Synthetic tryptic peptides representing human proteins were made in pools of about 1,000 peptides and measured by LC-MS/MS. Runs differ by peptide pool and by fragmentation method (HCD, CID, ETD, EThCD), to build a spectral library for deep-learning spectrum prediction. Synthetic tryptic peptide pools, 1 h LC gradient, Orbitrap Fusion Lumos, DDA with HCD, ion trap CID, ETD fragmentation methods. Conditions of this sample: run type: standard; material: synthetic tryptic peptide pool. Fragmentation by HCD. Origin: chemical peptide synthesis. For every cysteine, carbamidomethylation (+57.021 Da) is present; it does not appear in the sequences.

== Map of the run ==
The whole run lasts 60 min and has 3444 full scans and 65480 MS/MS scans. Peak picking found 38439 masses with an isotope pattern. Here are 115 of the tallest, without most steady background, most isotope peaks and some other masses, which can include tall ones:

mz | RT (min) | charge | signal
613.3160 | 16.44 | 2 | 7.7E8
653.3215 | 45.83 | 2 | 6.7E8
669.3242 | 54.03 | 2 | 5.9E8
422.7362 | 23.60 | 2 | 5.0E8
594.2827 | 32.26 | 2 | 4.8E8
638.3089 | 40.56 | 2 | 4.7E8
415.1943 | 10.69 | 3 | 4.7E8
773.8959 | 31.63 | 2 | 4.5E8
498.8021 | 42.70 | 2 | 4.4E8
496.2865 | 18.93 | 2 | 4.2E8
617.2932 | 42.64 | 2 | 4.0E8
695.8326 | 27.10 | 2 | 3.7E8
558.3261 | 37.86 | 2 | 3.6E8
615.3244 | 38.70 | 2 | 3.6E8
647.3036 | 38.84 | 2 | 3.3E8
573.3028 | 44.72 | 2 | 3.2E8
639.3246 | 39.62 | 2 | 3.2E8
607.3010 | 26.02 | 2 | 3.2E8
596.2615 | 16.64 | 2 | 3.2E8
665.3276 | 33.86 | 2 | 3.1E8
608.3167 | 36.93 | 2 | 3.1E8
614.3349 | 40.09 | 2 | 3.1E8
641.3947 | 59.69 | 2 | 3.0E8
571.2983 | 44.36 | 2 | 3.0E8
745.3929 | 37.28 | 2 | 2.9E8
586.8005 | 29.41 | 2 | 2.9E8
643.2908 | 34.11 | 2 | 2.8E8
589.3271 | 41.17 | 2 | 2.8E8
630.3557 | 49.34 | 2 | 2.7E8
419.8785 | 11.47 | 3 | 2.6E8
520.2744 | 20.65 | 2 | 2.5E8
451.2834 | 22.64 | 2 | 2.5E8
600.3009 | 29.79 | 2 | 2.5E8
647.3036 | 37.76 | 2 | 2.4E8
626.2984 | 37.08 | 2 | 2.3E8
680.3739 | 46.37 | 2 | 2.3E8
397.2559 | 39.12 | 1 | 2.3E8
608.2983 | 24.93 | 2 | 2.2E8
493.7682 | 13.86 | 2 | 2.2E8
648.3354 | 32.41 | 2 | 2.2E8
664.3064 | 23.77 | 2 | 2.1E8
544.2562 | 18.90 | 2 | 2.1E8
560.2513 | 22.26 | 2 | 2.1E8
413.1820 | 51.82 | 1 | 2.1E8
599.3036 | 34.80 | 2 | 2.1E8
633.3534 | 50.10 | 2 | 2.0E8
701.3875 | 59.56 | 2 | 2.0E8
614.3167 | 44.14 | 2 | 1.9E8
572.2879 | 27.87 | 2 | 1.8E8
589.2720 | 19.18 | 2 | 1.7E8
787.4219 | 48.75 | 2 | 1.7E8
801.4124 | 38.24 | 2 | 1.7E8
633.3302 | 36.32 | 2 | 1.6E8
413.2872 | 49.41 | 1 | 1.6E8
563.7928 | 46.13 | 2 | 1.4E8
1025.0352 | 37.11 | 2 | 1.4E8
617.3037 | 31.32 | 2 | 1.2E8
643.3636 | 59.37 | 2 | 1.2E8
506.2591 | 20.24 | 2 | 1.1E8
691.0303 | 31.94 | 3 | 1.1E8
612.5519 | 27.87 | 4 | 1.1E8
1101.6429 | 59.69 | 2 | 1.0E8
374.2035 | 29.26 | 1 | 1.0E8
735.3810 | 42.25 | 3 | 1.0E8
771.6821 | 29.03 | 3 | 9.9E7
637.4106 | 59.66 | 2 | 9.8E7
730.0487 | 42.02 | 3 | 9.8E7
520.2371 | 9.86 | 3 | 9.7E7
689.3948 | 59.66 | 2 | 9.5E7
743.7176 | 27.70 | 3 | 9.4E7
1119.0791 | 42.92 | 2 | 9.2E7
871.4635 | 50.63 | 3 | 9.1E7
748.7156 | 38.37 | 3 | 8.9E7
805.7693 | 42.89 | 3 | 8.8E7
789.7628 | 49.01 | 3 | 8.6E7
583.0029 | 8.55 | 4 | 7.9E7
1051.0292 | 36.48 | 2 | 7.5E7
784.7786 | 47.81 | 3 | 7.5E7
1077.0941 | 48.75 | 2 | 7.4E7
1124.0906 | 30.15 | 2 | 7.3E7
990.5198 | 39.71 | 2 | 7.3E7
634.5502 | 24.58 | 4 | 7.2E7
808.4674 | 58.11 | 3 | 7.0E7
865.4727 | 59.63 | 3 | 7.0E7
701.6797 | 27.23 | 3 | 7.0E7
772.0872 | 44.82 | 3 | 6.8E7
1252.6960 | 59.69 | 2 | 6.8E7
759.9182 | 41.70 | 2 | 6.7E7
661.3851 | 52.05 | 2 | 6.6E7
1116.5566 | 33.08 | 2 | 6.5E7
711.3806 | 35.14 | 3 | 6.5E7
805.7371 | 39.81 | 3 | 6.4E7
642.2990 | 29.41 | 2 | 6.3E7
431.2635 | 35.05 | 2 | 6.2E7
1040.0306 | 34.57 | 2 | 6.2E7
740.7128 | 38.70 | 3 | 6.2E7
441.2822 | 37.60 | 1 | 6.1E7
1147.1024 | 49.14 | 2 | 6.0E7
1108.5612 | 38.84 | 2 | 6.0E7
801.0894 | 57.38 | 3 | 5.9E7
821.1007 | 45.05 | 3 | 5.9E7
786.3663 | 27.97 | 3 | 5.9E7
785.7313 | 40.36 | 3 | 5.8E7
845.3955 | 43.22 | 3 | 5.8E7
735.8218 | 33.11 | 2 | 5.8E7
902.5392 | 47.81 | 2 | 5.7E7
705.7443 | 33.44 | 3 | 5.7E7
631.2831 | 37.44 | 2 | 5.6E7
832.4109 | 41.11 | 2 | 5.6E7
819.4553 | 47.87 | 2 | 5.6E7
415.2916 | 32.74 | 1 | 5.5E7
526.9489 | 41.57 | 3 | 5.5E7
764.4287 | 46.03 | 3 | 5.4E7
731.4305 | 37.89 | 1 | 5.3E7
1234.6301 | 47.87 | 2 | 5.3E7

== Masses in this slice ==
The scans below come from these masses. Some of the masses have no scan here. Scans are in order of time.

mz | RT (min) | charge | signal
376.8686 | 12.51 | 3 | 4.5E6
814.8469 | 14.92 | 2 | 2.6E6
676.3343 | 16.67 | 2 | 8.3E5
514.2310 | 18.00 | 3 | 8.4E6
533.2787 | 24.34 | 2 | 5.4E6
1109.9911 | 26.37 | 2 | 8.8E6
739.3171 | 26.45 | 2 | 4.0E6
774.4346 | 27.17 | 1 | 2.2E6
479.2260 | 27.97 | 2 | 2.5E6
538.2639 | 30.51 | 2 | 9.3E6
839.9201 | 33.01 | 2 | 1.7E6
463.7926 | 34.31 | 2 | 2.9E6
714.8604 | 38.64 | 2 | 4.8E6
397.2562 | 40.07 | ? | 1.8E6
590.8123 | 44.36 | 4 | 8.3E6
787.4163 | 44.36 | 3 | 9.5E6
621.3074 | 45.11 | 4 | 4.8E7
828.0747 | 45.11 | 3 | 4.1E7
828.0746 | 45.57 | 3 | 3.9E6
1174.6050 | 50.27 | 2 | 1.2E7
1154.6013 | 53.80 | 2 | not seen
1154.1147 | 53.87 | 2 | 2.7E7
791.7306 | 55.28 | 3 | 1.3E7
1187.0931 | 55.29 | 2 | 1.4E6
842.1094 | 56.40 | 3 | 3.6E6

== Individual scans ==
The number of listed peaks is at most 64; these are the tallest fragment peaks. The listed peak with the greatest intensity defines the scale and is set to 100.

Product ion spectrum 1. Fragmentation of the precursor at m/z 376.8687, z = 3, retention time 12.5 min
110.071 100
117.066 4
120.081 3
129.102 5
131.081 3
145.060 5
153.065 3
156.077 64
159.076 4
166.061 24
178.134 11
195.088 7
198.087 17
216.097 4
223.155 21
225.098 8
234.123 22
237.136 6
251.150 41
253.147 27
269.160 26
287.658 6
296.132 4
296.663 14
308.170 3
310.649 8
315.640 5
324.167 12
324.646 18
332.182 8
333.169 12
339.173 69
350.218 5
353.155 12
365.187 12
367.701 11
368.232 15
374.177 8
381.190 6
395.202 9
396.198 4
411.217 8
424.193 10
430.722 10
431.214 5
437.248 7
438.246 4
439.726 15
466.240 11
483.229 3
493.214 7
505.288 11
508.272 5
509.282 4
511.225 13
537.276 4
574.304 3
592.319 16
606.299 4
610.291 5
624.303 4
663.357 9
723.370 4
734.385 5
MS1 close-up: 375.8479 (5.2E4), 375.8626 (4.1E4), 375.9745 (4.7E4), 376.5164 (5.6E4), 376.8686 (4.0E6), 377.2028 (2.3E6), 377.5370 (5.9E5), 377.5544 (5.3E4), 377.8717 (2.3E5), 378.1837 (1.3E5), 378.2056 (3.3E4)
Assignments:
Imm-H 110.071
GS-CO internal 117.066
SA-CO internal 131.081
GS internal 145.060
y1 156.077
SA internal 159.076
HG internal 195.088
GSA-H2O internal 198.087
GSA internal 216.097
a2 223.155
SH internal 225.098
HV internal 237.136
b2 251.150
y4 2+ 253.147
y2 269.160
y5-H2O 2+ 287.658
ASH internal 296.132
y5 2+ 296.663
b3 308.170
SHV internal 324.167
y6 2+ 332.182
y10 3+ 339.173
y3-H2O 350.218
HGSA internal 353.155
y7 2+ 367.701
y3 368.232
b8 2+ 381.190
b4 395.202
y8 2+ 411.217
b9 2+ 430.722
SHVL internal 437.248
a5 438.246
y9 2+ 439.726
b5 466.240
y4 505.288
a6 509.282
b6 537.276
y5-H2O 574.304
y5 592.319
b7-H2O 606.299
b7 624.303
y6 663.357
Match: LHGSAASHVLH - very strong

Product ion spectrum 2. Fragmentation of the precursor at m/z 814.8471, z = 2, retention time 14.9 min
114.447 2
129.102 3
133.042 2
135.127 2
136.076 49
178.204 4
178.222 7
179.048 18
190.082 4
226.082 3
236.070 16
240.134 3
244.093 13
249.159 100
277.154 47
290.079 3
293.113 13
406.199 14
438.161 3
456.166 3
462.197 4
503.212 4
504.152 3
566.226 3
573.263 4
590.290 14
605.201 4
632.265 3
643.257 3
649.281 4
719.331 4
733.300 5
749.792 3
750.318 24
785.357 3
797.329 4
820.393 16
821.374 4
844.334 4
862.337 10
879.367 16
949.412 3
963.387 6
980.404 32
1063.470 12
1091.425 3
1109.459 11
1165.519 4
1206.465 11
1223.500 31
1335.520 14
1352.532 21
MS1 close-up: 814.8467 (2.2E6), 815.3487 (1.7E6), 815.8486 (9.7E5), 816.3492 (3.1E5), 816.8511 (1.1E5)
Assignments:
Imm-C(cam) 133.042
Imm-Y 136.076
y2 190.082
NE-H2O internal 226.082
NE internal 244.093
a2 249.159
b2 277.154
EC internal 290.079
YE internal 293.113
b3 406.199
y5 462.197
b4 566.226
y6-NH3 573.263
y6 590.290
y7 719.331
y13-NH3 2+ 749.792
y8 820.393
y9 949.412
y10 1063.470
y11-NH3 1206.465
y11 1223.500
y12-NH3 1335.520
y12 1352.532
Match: LYECNETEKTGNNG - very strong

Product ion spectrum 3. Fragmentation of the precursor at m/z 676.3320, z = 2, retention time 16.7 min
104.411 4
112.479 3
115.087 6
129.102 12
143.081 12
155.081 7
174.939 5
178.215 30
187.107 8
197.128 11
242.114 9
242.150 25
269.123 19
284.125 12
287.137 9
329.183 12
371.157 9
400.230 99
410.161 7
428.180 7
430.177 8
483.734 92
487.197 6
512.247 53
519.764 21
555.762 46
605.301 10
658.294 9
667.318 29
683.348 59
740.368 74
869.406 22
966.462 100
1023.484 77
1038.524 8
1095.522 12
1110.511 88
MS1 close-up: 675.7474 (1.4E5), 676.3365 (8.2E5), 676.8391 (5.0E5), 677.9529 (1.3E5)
Assignments:
a2 115.087
b2 143.081
GP internal 155.081
VS internal 187.107
SGP internal 242.114
b3 242.150
GPE internal 284.125
b4 329.183
SGPE internal 371.157
y3 400.230
y9 2+ 483.734
y10 2+ 512.247
y11 2+ 555.762
y12 2+ 605.301
y6 683.348
y7 740.368
y8 869.406
y9 966.462
y10 1023.484
y11 1110.511
Match: AAVSGPEGPGEPRQ - very strong

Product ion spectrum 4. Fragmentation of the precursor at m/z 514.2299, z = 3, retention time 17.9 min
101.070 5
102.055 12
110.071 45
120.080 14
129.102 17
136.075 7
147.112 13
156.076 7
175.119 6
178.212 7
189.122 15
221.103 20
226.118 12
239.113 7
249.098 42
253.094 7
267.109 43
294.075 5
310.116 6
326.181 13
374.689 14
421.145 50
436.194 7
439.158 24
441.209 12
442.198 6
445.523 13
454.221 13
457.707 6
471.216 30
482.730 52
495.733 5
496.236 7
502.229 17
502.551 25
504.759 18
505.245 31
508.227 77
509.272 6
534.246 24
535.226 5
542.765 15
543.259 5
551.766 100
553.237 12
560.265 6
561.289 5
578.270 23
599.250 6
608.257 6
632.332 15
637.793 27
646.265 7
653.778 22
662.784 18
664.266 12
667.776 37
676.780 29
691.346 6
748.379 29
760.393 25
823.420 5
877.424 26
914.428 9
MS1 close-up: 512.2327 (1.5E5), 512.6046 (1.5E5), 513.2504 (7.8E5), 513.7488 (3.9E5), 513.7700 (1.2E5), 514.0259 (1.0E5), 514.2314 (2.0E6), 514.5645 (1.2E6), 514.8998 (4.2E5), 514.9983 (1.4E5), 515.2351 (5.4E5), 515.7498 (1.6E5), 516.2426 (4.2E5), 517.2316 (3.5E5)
Assignments:
Imm-Q 101.070
a1 102.055
Imm-H 110.071
y2 189.122
y4 2+ 221.103
PQ internal 226.118
a2 239.113
b2-H2O 249.098
HD internal 253.094
b2 267.109
HGD internal 310.116
y3 326.181
y7 2+ 374.689
b4-H2O 421.145
b4 439.158
y4 441.209
y13 3+ 471.216
prec-H2O 3+ 508.227
y10-H2O 2+ 542.765
y10-NH3 2+ 543.259
y10 2+ 551.766
y5-H2O 560.265
y5 578.270
b11-H2O 2+ 599.250
b11 2+ 608.257
y12 2+ 637.793
b6-H2O 646.265
b6 664.266
b12-H2O 2+ 667.776
b12 2+ 676.780
y6 691.346
y7 748.379
y8 877.424
Match: EHGDPQEGLHDHLG - very strong

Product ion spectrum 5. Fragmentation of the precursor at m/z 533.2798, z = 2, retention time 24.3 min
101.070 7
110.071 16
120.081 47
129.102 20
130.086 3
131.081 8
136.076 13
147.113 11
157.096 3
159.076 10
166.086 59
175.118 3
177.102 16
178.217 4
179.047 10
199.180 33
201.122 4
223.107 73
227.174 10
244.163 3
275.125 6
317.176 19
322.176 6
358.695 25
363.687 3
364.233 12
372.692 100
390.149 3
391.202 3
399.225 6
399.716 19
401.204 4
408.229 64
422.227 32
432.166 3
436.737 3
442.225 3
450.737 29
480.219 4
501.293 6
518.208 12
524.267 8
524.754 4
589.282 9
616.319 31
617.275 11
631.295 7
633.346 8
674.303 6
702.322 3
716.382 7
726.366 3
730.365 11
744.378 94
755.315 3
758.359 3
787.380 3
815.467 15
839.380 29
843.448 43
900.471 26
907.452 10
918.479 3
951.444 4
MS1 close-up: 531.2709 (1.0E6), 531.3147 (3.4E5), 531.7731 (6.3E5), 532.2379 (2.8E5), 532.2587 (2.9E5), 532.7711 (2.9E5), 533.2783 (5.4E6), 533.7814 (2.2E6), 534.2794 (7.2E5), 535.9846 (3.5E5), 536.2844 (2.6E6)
Assignments:
Imm-Q 101.070
Imm-H 110.071
Imm-F 120.081
VG-CO internal 129.102
VG internal 157.096
y1 166.086
a2 199.180
y2 223.107
b2 227.174
HH internal 275.125
y3 322.176
b6-H2O 2+ 363.687
b3 364.233
b6 2+ 372.692
HHD internal 390.149
b7 2+ 422.227
b8-NH3 2+ 442.225
b8 2+ 450.737
HDQV internal 480.219
b4 501.293
HHDQ internal 518.208
prec-H2O 2+ 524.267
b5 616.319
y6 702.322
a6 716.382
b6-H2O 726.366
b6 744.378
y7 839.380
b7 843.448
b8 900.471
Match: LIHHDQVGF - very strong

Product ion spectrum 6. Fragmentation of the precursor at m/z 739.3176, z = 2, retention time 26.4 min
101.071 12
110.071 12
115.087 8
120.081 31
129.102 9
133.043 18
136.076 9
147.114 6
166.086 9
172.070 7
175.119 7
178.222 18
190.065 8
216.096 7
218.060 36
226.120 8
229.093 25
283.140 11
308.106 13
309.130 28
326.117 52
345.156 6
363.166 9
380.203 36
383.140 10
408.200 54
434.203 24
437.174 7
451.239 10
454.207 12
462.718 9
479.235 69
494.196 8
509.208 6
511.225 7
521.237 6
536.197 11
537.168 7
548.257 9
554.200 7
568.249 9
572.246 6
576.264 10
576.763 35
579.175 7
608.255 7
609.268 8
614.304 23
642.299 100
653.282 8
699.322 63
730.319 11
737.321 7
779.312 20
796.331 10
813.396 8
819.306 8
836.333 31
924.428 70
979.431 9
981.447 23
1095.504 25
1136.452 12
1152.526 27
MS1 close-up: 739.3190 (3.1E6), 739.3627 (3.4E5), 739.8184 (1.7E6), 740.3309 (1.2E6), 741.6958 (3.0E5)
Assignments:
Imm-Q 101.071
Imm-H 110.071
Imm-F 120.081
Imm-C(cam) 133.043
Imm-Y 136.076
y1 166.086
b3 172.070
GC-CO internal 190.065
GC internal 218.060
PQ internal 226.120
GNG internal 229.093
GPQ internal 283.140
y2-H2O 308.106
b4 309.130
y2 326.117
a5 380.203
y3 383.140
b5 408.200
a6 451.239
b10-NH3 2+ 454.207
b10 2+ 462.718
b6 479.235
y5-NH3 537.168
b12 2+ 548.257
y5 554.200
b13-NH3 2+ 568.249
b13 2+ 576.763
a7 614.304
b7 642.299
b8 699.322
prec-H2O 2+ 730.319
y7 779.312
y8-NH3 819.306
y8 836.333
b10 924.428
b11 981.447
b12 1095.504
b13 1152.526
Match: GGGHVAYGPQGNGCF - very strong

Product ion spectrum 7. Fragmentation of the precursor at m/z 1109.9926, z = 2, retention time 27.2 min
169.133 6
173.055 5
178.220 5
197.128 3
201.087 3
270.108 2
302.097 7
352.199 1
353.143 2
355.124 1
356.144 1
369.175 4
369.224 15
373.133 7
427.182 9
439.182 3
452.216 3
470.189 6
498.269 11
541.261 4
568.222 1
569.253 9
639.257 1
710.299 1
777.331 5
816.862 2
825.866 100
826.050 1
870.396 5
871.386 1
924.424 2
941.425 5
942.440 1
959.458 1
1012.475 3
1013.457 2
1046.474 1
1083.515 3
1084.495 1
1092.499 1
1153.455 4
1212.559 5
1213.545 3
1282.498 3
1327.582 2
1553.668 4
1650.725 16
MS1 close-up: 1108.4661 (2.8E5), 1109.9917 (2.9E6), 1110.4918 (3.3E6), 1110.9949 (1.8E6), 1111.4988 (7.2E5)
Assignments:
PV-CO internal 169.133
b2 173.055
PV internal 197.128
EA internal 201.087
b3 302.097
y3-NH3 352.199
b4-H2O 355.124
y3 369.224
b4 373.133
PPED internal 439.182
b5 470.189
y4 498.269
a6 541.261
PPEDE internal 568.222
b6 569.253
PPEDEA internal 639.257
y15 2+ 777.331
y16-H2O 2+ 816.862
y16 2+ 825.866
y8 870.396
y8 iso1 871.386
y9-NH3 924.424
y9 941.425
y9 iso1 942.440
y19 2+ 959.458
y10 1012.475
y11 1083.515
y12 1212.559
y12 iso1 1213.545
y13 1327.582
y15 1553.668
y16 1650.725
Match: GDEAPVPPEDEAAAGAEDEPPR - very strong

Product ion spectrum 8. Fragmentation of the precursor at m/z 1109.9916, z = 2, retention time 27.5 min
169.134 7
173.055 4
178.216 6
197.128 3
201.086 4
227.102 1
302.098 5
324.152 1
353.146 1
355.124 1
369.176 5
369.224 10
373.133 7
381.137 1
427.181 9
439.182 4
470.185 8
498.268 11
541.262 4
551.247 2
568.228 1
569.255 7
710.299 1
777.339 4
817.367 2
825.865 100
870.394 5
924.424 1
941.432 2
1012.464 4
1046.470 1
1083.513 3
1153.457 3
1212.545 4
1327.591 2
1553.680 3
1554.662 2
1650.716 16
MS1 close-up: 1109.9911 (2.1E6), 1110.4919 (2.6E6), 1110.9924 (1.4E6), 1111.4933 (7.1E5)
The same precursor as scan 7 and at about the same time. The peaks in common include scan 7's y9, y10, y11, y12, y15, y15 2+, y16 and y16 2+.
Assignments:
PV-CO internal 169.134
b2 173.055
PV internal 197.128
EA internal 201.086
PE internal 227.102
b3 302.098
PPE internal 324.152
b4-H2O 355.124
y3 369.224
b4 373.133
PPED internal 439.182
b5 470.185
y4 498.268
a6 541.262
b6-H2O 551.247
PPEDE internal 568.228
b6 569.255
y15 2+ 777.339
y16 2+ 825.865
y8 870.394
y9 941.432
y10 1012.464
y11 1083.513
y12 1212.545
y15 1553.680
y15 iso1 1554.662
y16 1650.716
Match: GDEAPVPPEDEAAAGAEDEPPR - very strong

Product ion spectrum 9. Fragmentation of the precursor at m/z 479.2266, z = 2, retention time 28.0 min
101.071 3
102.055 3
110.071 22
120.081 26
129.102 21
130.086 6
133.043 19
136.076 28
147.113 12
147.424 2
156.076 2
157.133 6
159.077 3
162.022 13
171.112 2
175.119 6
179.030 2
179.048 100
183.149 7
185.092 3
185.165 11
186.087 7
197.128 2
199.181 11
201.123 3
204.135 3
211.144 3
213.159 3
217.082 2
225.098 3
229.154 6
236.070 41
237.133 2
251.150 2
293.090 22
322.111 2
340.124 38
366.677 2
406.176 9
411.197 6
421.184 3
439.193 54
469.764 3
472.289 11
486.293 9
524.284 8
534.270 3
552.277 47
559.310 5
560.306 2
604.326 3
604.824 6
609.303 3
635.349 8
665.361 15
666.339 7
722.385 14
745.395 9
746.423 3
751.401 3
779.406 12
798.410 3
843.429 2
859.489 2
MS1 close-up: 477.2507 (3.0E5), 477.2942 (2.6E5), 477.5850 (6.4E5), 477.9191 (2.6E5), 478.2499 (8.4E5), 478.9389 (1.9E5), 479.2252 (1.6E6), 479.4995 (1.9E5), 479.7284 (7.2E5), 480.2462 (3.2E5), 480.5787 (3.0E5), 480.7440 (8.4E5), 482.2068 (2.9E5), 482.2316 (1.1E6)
Assignments:
Imm-H 110.071
Imm-C(cam) 133.043
LG internal 171.112
y1 179.048
VL-CO internal 185.165
VL internal 213.159
SH internal 225.098
y2 236.070
HV internal 237.133
y3 293.090
b3-H2O 322.111
b3 340.124
y4 406.176
a4 411.197
b4-H2O 421.184
b4 439.193
a5 524.284
b5-H2O 534.270
b5 552.277
b6 665.361
b7 722.385
a8 751.401
b8 779.406
Match: DSHVLLGGC - very strong

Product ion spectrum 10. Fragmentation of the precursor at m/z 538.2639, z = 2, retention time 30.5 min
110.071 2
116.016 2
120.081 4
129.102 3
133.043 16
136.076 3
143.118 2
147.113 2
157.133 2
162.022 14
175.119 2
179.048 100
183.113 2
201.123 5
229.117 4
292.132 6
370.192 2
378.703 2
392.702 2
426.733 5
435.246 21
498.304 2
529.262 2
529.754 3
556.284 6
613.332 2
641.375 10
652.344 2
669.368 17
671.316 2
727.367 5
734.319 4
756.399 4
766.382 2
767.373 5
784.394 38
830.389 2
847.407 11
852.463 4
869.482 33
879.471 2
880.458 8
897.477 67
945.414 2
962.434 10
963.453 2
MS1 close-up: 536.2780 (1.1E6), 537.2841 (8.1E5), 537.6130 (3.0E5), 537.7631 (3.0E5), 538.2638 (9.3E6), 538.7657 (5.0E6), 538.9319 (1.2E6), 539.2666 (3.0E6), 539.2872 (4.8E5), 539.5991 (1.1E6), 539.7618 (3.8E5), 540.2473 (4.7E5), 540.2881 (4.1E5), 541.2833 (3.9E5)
Assignments:
Imm-C(cam) 133.043
y1 179.048
a2 201.123
b2 229.117
y2 292.132
b7 2+ 392.702
b4 498.304
prec-H2O 2+ 529.262
prec-NH3 2+ 529.754
b5 613.332
b6 727.367
y6 734.319
a7 756.399
b7-H2O 766.382
b7-NH3 767.373
b7 784.394
y7-NH3 830.389
y7 847.407
a8 869.482
b8-H2O 879.471
b8-NH3 880.458
b8 897.477
y8-NH3 945.414
y8 962.434
y8 iso1 963.453
Match: LDLRDNGLC - very strong

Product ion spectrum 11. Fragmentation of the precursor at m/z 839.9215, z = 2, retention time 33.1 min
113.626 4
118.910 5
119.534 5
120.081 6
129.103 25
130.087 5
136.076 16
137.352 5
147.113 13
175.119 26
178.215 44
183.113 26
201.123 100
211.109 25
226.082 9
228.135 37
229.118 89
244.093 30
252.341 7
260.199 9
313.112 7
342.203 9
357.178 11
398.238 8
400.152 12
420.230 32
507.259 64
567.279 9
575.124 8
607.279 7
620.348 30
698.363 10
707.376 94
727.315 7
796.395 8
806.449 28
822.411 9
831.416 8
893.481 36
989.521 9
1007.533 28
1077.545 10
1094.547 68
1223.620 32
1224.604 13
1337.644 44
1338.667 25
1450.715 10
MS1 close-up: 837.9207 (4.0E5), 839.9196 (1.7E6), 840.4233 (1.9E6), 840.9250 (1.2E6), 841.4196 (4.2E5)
Assignments:
y1-H2O 129.103
y1-NH3 130.087
y1 147.113
a2 201.123
b2-H2O 211.109
NE-H2O internal 226.082
IN internal 228.135
b2 229.118
NE internal 244.093
y2 260.199
b3 342.203
INE internal 357.178
y3 420.230
y4 507.259
b5-H2O 567.279
y5 620.348
y6 707.376
y7 806.449
prec-NH3 2+ 831.416
y8 893.481
y9-H2O 989.521
y9 1007.533
y10-NH3 1077.545
y10 1094.547
y11 1223.620
y11 iso1 1224.604
y12 1337.644
y12 iso1 1338.667
y13 1450.715
Match: EVINESNSVSLSCIK - very strong

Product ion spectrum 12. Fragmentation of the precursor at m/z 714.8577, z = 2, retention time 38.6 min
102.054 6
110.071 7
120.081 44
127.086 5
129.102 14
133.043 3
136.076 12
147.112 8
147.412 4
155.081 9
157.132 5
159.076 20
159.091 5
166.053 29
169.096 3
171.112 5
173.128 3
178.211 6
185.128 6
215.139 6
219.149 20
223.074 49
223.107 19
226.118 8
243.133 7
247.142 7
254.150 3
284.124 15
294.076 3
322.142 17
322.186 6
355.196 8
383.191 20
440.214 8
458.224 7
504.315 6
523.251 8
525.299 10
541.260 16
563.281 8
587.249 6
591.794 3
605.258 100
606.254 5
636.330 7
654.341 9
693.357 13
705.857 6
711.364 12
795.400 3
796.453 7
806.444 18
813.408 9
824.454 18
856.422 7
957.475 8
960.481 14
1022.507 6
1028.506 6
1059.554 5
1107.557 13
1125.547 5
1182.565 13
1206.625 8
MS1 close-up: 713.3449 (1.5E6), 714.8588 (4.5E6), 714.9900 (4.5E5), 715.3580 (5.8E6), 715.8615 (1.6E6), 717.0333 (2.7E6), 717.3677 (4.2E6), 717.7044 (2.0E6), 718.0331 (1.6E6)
Assignments:
Imm-E 102.054
GP-CO internal 127.086
GP internal 155.081
y2-CH4SO 159.076
y1 166.053
b2 171.112
y2 223.074
GPV internal 254.150
PGE internal 284.124
y3 322.142
TGPV internal 355.196
b4-H2O 383.191
b5-H2O 440.214
b5 458.224
y6-CH4SO 541.260
y6-H2O 587.249
y6 605.258
y6 iso1 606.254
b7-H2O 636.330
b7 654.341
b8-H2O 693.357
b8 711.364
a9 796.453
b9-H2O 806.444
b9 824.454
y9-H2O 856.422
y11 1028.506
b12 1107.557
b13 1206.625
Match: IGETGPVGLPGEVGM[Oxidation] - very strong

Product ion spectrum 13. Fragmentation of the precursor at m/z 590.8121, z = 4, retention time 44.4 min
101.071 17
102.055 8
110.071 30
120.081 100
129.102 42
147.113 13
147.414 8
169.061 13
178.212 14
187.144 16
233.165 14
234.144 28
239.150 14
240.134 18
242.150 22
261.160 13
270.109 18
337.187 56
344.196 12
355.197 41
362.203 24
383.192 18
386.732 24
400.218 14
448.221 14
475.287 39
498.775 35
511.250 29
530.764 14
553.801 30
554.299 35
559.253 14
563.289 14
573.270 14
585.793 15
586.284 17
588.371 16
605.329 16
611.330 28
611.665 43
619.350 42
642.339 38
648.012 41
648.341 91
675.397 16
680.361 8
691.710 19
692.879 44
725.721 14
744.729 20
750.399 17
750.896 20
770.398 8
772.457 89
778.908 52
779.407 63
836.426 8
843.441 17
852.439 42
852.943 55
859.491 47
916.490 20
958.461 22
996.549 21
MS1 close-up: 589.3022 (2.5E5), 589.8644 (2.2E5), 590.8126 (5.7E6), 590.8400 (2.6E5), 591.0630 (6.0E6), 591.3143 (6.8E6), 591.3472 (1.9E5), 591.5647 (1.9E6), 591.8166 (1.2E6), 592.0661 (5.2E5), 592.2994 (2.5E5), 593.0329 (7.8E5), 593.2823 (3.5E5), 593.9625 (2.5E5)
Assignments:
Imm-Q 101.071
a1 102.055
Imm-H 110.071
Imm-F 120.081
y1-H2O 129.102
y1 147.113
b2-H2O 169.061
FL-CO internal 233.165
y2 234.144
LQ internal 242.150
FL internal 261.160
b3-H2O 270.109
y3-H2O 344.196
y3 362.203
b4-H2O 383.192
y7 2+ 386.732
GTLQ internal 400.218
KFGD internal 448.221
y4 475.287
y9 2+ 498.775
b5-H2O 511.250
y10-H2O 2+ 553.801
y10-NH3 2+ 554.299
y5 588.371
y16 3+ 611.330
y16 3+ iso1 611.665
y11 2+ 619.350
y6 675.397
y18 3+ 691.710
y12 2+ 692.879
y13 2+ 750.399
y13 2+ iso1 750.896
y14-NH3 2+ 770.398
y7 772.457
y14 2+ 778.908
y14 2+ iso1 779.407
y15 2+ 852.439
y15 2+ iso1 852.943
y8 859.491
y16 2+ 916.490
b9-H2O 958.461
y9 996.549
Match: EGTLQKFGDFLQHSPSILQSK - very strong

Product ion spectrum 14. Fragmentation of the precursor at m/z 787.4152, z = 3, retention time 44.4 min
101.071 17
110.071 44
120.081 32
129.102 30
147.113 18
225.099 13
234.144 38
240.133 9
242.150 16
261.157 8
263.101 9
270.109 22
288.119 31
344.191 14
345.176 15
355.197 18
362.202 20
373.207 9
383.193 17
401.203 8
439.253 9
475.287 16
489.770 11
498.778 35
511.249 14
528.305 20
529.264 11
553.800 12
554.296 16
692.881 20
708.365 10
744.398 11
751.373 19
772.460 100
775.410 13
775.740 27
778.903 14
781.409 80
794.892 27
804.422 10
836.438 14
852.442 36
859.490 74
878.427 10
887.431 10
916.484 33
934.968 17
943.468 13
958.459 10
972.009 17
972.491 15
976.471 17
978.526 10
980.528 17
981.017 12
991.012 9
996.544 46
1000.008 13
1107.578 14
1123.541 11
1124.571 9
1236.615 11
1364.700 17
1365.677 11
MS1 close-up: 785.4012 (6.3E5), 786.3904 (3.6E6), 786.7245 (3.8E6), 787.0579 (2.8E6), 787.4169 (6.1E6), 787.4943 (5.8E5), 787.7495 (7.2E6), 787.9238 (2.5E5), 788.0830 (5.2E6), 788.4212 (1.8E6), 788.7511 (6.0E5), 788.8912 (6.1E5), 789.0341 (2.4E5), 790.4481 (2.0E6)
The same neutral mass as scan 13, at another charge and at about the same time. The peaks in common include scan 13's y7, y8, y9, y9 2+, y12 2+, y14 2+, y15 2+ and y16 2+.
Assignments:
Imm-Q 101.071
Imm-H 110.071
Imm-F 120.081
y1-H2O 129.102
y1 147.113
HS internal 225.099
y2 234.144
LQ internal 242.150
FL internal 261.157
DF internal 263.101
b3-H2O 270.109
b3 288.119
y3-H2O 344.191
y3-NH3 345.176
y3 362.202
a4 373.207
b4-H2O 383.193
b4 401.203
y4 475.287
y9-H2O 2+ 489.770
y9 2+ 498.778
b5-H2O 511.249
b5 529.264
y10-H2O 2+ 553.800
y10-NH3 2+ 554.296
y12 2+ 692.881
y20 3+ 744.398
b13 2+ 751.373
y7 772.460
y14 2+ 778.903
prec-H2O 3+ 781.409
b14 2+ 794.892
b7 804.422
y15 2+ 852.442
y8 859.490
b16-NH3 2+ 878.427
y16 2+ 916.484
b17-NH3 2+ 934.968
b17 2+ 943.468
b9-H2O 958.459
y17-NH3 2+ 972.009
b9 976.471
y9-H2O 978.526
y17 2+ 980.528
y17 2+ iso1 981.017
b18-H2O 2+ 991.012
y9 996.544
b18 2+ 1000.008
b20 2+ 1107.578
b10 1123.541
b11 1236.615
b12 1364.700
Match: EGTLQKFGDFLQHSPSILQSK - very strong

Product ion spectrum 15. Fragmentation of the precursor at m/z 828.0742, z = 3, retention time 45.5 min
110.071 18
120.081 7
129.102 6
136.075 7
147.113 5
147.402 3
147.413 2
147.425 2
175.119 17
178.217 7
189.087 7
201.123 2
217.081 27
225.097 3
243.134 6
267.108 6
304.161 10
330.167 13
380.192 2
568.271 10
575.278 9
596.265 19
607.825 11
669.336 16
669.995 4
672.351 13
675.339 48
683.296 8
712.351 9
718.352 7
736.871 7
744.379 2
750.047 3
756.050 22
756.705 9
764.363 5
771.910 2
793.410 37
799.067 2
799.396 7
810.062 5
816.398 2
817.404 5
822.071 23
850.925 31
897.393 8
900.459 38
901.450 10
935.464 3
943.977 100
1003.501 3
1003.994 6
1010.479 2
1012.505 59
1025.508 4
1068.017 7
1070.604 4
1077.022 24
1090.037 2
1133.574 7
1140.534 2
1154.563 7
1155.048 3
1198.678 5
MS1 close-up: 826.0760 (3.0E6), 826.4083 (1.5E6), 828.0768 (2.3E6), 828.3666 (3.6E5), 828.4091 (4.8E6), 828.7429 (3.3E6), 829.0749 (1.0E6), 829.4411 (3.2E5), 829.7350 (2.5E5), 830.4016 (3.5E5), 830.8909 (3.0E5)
Assignments:
Imm-H 110.071
y1 175.119
a2 189.087
b2 217.081
HS internal 225.097
EL internal 243.134
EH internal 267.108
y2 304.161
b3 330.167
LEH internal 380.192
a5 568.271
y5 575.278
b5 596.265
y11 2+ 607.825
y12 2+ 672.351
b6 683.296
y19 3+ 718.352
y13 2+ 736.871
y20 3+ 756.050
b7-H2O 764.363
y14 2+ 793.410
y21 3+ 799.067
y7-H2O 799.396
y7 817.404
prec-H2O 3+ 822.071
y15 2+ 850.925
b8 897.393
y16 2+ 900.459
y17-NH3 2+ 935.464
y17 2+ 943.977
y18-H2O 2+ 1003.501
y18-NH3 2+ 1003.994
b9 1010.479
y18 2+ 1012.505
b19 2+ 1025.508
y19-H2O 2+ 1068.017
y19 2+ 1077.022
b20 2+ 1090.037
y20 2+ 1133.574
Match: SELEHSVDLEEALGRLEAAEER - very strong

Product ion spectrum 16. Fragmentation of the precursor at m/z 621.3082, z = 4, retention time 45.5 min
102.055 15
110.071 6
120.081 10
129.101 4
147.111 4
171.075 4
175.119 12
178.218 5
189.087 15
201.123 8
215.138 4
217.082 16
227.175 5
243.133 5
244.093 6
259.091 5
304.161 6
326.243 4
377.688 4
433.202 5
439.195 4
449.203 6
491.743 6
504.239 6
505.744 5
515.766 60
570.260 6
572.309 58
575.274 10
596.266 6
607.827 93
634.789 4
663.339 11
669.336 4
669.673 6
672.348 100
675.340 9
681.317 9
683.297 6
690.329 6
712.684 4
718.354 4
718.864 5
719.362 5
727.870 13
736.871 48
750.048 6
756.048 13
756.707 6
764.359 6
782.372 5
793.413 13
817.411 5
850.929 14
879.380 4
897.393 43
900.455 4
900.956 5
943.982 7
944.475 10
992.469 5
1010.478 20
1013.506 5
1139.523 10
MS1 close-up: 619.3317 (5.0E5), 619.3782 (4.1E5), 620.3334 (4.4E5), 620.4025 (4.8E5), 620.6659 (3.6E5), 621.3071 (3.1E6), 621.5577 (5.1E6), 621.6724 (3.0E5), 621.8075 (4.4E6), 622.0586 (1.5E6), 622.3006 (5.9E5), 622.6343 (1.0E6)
The same neutral mass as scan 15, in a different charge state and at about the same time. Shared peaks include scan 15's y12 2+, y13 2+, y14 2+, y15 2+, y16 2+, y17 2+, y19 3+ and y20 3+.
Assignments:
Imm-E 102.055
Imm-H 110.071
y1 175.119
a2 189.087
EL-CO internal 215.138
b2 217.082
EL internal 243.133
EE internal 259.091
y2 304.161
y3 433.202
HSVD internal 439.195
b8 2+ 449.203
y4 504.239
b9 2+ 505.744
y9 2+ 515.766
b10 2+ 570.260
y10 2+ 572.309
y5 575.274
b5 596.266
y11 2+ 607.827
b11 2+ 634.789
y12-H2O 2+ 663.339
y12 2+ 672.348
y18 3+ 675.340
b6 683.297
y19 3+ 718.354
y13-H2O 2+ 727.870
y13 2+ 736.871
y20 3+ 756.048
b7-H2O 764.359
b7 782.372
y14 2+ 793.413
y7 817.411
y15 2+ 850.929
b8-H2O 879.380
b8 897.393
y16 2+ 900.455
y16 2+ iso1 900.956
y17 2+ 943.982
y17 2+ iso1 944.475
b9-H2O 992.469
b9 1010.478
y9-NH3 1013.506
b10 1139.523
Match: SELEHSVDLEEALGRLEAAEER - very strong

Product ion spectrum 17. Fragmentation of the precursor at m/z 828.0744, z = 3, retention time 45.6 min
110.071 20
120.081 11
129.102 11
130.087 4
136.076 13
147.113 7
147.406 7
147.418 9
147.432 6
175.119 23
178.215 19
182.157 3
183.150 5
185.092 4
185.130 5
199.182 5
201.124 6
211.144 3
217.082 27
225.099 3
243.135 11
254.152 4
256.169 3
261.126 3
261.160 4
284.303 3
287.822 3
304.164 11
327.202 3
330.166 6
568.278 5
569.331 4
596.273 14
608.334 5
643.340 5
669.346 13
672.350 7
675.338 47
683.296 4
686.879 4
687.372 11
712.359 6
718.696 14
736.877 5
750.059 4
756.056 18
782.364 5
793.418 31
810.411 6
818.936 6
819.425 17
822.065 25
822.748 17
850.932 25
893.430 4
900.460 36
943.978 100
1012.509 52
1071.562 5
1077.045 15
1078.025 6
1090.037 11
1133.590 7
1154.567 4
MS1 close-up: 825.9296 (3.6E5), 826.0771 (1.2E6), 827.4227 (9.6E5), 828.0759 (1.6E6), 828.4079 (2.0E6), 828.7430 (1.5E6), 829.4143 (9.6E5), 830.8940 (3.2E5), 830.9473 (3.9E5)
The same precursor as scan 15 and at about the same time. Recurring here: that scan's y14 2+, y15 2+, y16 2+, y17 2+, y18 2+, y19 2+, y20 2+ and y20 3+.
Assignments:
Imm-H 110.071
y1 175.119
AL internal 185.130
b2 217.082
HS internal 225.099
EL internal 243.135
y2 304.164
b3 330.166
a5 568.278
b5 596.273
y12 2+ 672.350
b6 683.296
y13 2+ 736.877
y20 3+ 756.056
b7 782.364
y14 2+ 793.418
prec-H2O 3+ 822.065
y15 2+ 850.932
y16 2+ 900.460
y17 2+ 943.978
y18 2+ 1012.509
y19 2+ 1077.045
b20 2+ 1090.037
y20 2+ 1133.590
b21 2+ 1154.567
Match: SELEHSVDLEEALGRLEAAEER - very strong

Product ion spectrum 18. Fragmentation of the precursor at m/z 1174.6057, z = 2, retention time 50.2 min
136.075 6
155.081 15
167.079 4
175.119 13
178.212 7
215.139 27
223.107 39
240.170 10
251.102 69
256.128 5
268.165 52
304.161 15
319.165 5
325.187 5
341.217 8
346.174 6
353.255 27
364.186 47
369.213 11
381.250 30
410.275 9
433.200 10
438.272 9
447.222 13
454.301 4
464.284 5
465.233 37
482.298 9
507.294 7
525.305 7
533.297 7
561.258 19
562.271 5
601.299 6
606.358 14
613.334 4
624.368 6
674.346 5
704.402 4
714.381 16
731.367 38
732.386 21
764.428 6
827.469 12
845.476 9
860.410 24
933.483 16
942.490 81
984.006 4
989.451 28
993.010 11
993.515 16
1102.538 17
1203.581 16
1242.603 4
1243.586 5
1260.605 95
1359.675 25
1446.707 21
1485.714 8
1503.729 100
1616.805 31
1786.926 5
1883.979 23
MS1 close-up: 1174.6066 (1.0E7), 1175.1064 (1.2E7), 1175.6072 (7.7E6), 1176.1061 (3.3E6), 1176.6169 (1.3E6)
Assignments:
Imm-Y 136.075
PG internal 155.081
y1 175.119
LT internal 215.139
a2 223.107
b2 251.102
TPG internal 256.128
PGL internal 268.165
y2 304.161
GLIG internal 341.217
b3-H2O 346.174
b3 364.186
LTPG internal 369.213
PGLI internal 381.250
y3 433.200
PGLIG internal 438.272
b4-H2O 447.222
b4 465.233
PGLIGS internal 525.305
y4 561.258
y4 iso1 562.271
b6-H2O 601.299
y5 674.346
a7 704.402
b7-H2O 714.381
y6 731.367
b7 732.386
b8-H2O 827.469
b8 845.476
y7 860.410
y18-H2O 2+ 933.483
y18 2+ 942.490
y19-H2O 2+ 984.006
y8 989.451
y19 2+ 993.010
y19 2+ iso1 993.515
y9 1102.538
y10 1203.581
y11-H2O 1242.603
y11-NH3 1243.586
y11 1260.605
y12 1359.675
y13 1446.707
y14-H2O 1485.714
y14 1503.729
y15 1616.805
y17 1786.926
y18 1883.979
Match: SYLTPGLIGSVGTLEEGIQEER - very strong

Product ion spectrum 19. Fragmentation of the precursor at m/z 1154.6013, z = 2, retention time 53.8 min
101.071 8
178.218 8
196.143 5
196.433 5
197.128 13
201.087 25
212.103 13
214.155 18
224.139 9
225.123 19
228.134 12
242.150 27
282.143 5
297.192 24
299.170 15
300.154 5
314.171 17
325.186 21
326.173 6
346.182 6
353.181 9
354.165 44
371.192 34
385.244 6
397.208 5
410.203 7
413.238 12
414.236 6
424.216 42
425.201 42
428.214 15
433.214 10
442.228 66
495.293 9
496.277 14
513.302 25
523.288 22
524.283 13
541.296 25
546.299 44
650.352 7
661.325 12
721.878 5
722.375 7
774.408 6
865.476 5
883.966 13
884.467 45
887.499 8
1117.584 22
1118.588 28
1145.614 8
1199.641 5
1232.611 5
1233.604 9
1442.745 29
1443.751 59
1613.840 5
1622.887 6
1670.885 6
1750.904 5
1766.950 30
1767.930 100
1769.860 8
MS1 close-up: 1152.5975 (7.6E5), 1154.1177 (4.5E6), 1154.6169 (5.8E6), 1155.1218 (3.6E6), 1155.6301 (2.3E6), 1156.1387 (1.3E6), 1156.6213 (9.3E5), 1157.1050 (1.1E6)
Assignments: nothing assigned
Match: none found

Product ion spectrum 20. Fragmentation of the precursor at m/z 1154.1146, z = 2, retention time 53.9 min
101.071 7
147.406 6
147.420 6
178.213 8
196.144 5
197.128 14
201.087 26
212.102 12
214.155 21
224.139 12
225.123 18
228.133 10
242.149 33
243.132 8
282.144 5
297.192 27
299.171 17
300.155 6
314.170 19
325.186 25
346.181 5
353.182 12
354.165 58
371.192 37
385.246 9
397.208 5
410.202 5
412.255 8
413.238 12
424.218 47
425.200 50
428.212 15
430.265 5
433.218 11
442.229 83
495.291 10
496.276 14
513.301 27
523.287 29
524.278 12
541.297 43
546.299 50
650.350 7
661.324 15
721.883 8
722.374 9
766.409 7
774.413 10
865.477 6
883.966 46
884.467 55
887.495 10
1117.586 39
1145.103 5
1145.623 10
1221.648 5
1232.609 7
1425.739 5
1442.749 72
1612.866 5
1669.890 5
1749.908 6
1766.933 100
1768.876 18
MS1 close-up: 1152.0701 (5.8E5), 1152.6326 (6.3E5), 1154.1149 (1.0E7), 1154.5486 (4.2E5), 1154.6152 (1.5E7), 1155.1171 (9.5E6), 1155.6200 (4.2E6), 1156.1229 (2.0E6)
Assignments:
a1 101.071
VP internal 197.128
EA internal 201.087
PGG internal 212.102
a2 214.155
b2-H2O 224.139
b2-NH3 225.123
GGL internal 228.133
b2 242.149
LE internal 243.132
EAV-H2O internal 282.144
EAV internal 300.155
LEA internal 314.170
AVPG internal 325.186
y3 346.181
b3-H2O 353.182
b3-NH3 354.165
b3 371.192
EAVP internal 397.208
LEAV internal 413.238
b4-H2O 424.218
b4-NH3 425.200
y4 433.218
b4 442.229
a5 513.301
b5-H2O 523.287
b5-NH3 524.278
b5 541.297
y5 546.299
y6 661.324
y13 2+ 721.883
y13 2+ iso1 722.374
y7 774.413
b9 865.477
y17 2+ 883.966
y17 2+ iso1 884.467
y8 887.495
y10 1117.586
prec-H2O 2+ 1145.103
prec-H2O 2+ iso1 1145.623
y11 1232.609
y13 1442.749
y15 1612.866
y16 1669.890
y17-NH3 1749.908
y17 1766.933
Match: QLEAVPGGLPLDTELLDLSGNR - very strong

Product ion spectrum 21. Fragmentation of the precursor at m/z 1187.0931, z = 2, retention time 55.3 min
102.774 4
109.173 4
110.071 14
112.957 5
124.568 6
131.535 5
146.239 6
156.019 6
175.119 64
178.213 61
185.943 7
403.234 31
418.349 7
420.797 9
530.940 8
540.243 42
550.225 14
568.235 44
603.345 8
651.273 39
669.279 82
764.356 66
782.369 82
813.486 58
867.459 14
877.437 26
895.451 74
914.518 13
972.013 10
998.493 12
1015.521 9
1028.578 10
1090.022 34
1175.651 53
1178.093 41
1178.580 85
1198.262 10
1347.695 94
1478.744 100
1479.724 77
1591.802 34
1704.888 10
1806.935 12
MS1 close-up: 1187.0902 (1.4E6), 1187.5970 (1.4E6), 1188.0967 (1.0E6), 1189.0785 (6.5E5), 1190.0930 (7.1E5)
Assignments:
Imm-H 110.071
y1 175.119
y3 403.234
a5 540.243
b5-H2O 550.225
b5 568.235
y5 603.345
b6-H2O 651.273
b6 669.279
b7-H2O 764.356
b7 782.369
y7 813.486
a8 867.459
b8-H2O 877.437
b8 895.451
y8 914.518
y17 2+ 972.013
y18 2+ 1015.521
y9 1028.578
y10 1175.651
prec-H2O 2+ 1178.093
prec-NH3 2+ 1178.580
y12 1347.695
y13 1478.744
y13 iso1 1479.724
y14 1591.802
y15 1704.888
Match: DLDSHTLIMGDFNTPLSILDR - very strong

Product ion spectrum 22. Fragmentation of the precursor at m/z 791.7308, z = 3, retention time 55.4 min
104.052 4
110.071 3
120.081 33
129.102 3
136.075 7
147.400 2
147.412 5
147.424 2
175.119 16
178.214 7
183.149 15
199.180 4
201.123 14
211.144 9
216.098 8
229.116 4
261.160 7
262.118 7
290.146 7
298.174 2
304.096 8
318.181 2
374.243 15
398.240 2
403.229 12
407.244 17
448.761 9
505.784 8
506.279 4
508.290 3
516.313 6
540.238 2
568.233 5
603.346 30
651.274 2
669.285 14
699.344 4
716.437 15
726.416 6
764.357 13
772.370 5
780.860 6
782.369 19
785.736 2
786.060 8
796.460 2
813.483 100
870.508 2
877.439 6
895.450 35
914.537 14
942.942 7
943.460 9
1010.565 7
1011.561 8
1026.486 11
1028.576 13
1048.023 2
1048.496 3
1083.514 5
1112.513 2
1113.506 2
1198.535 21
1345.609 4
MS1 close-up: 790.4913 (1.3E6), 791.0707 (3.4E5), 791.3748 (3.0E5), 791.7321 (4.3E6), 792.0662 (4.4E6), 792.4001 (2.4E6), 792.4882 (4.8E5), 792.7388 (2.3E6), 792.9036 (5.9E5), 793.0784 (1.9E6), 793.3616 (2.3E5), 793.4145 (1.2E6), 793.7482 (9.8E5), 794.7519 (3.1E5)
The same neutral mass as scan 21, at another charge and at about the same time. The peaks in common include scan 21's b7, b8, y1, y3, y5, y7, y8 and y9.
Assignments:
Imm-M 104.052
Imm-H 110.071
Imm-F 120.081
y1 175.119
PL-CO internal 183.149
a2 201.123
PL internal 211.144
NT internal 216.098
b2 229.116
FN internal 262.118
y2 290.146
PLS internal 298.174
MGD internal 304.096
y7-H2O 2+ 398.240
y3 403.229
y7 2+ 407.244
y8-H2O 2+ 448.761
y9-H2O 2+ 505.784
y9-NH3 2+ 506.279
y4 516.313
a5 540.238
b5 568.233
y5 603.346
b6-H2O 651.274
b6 669.285
y6 716.437
b7-H2O 764.357
b14 2+ 780.860
b7 782.369
prec-H2O 3+ 785.736
prec-NH3 3+ 786.060
y7-NH3 796.460
y7 813.483
b8-H2O 877.439
b8 895.450
y8 914.537
y9-H2O 1010.565
y9-NH3 1011.561
b9 1026.486
y9 1028.576
b10 1083.514
b11 1198.535
b12 1345.609
Match: DLDSHTLIMGDFNTPLSILDR - very strong

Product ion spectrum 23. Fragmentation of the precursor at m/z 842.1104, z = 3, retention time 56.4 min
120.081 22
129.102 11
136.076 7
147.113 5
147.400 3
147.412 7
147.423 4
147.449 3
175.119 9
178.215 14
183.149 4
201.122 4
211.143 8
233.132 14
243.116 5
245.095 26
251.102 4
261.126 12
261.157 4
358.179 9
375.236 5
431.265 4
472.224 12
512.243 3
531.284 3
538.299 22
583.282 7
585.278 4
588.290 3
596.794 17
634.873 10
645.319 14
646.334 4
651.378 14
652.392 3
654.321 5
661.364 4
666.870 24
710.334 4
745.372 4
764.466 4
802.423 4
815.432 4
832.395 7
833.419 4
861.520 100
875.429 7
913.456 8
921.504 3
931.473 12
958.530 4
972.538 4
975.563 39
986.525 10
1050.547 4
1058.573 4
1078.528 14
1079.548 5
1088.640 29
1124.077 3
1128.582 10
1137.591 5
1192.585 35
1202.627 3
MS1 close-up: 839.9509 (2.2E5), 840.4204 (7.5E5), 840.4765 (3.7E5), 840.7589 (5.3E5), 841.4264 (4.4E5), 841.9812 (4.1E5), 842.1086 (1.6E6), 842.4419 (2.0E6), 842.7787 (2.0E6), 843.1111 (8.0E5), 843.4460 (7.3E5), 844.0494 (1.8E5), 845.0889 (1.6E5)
Assignments:
Imm-F 120.081
Imm-Y 136.076
y1 175.119
PL-CO internal 183.149
LS internal 201.122
PL internal 211.143
a2 233.132
b2-H2O 243.116
PM[Oxidation] internal 245.095
YS internal 251.102
b2 261.126
LF internal 261.157
PM[Oxidation]L internal 358.179
y3 375.236
y7 2+ 431.265
NPM[Oxidation]L internal 472.224
y4 538.299
b10-NH3 2+ 588.290
b10 2+ 596.794
y11-CH4SO 2+ 634.873
b11 2+ 645.319
y5 651.378
y5 iso1 652.392
y11 2+ 666.870
b12-NH3 2+ 710.334
b6 745.372
y6 764.466
b7 832.395
y7 861.520
b8-H2O 913.456
b8 931.473
y8-NH3 958.530
y8 975.563
a9 1050.547
b9 1078.528
b9 iso1 1079.548
y9 1088.640
y19-NH3 2+ 1124.077
b10-CH4SO 1128.582
b10 1192.585
Match: M[Oxidation]LSLFHSVFNPM[Oxidation]LNPLIYSLR - very strong

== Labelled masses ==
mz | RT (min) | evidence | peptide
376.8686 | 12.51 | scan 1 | LHGSAASHVLH
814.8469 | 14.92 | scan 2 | LYECNETEKTGNNG
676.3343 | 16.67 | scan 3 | AAVSGPEGPGEPRQ
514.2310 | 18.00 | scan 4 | EHGDPQEGLHDHLG
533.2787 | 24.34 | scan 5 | LIHHDQVGF
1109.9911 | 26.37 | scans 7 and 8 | GDEAPVPPEDEAAAGAEDEPPR
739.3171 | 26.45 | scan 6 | GGGHVAYGPQGNGCF
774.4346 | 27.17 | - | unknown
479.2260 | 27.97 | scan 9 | DSHVLLGGC
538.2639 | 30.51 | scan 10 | LDLRDNGLC
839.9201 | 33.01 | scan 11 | EVINESNSVSLSCIK
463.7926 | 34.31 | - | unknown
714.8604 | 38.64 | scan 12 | IGETGPVGLPGEVGM[Oxidation]
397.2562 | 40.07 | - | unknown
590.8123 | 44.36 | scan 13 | EGTLQKFGDFLQHSPSILQSK
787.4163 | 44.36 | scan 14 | EGTLQKFGDFLQHSPSILQSK
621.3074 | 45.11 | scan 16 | SELEHSVDLEEALGRLEAAEER
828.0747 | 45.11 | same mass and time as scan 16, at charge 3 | SELEHSVDLEEALGRLEAAEER
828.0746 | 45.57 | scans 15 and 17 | SELEHSVDLEEALGRLEAAEER
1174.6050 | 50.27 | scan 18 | SYLTPGLIGSVGTLEEGIQEER
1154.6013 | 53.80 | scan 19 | unknown
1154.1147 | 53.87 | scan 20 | QLEAVPGGLPLDTELLDLSGNR
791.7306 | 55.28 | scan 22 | DLDSHTLIMGDFNTPLSILDR
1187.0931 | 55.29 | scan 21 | DLDSHTLIMGDFNTPLSILDR
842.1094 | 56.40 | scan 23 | M[Oxidation]LSLFHSVFNPM[Oxidation]LNPLIYSLR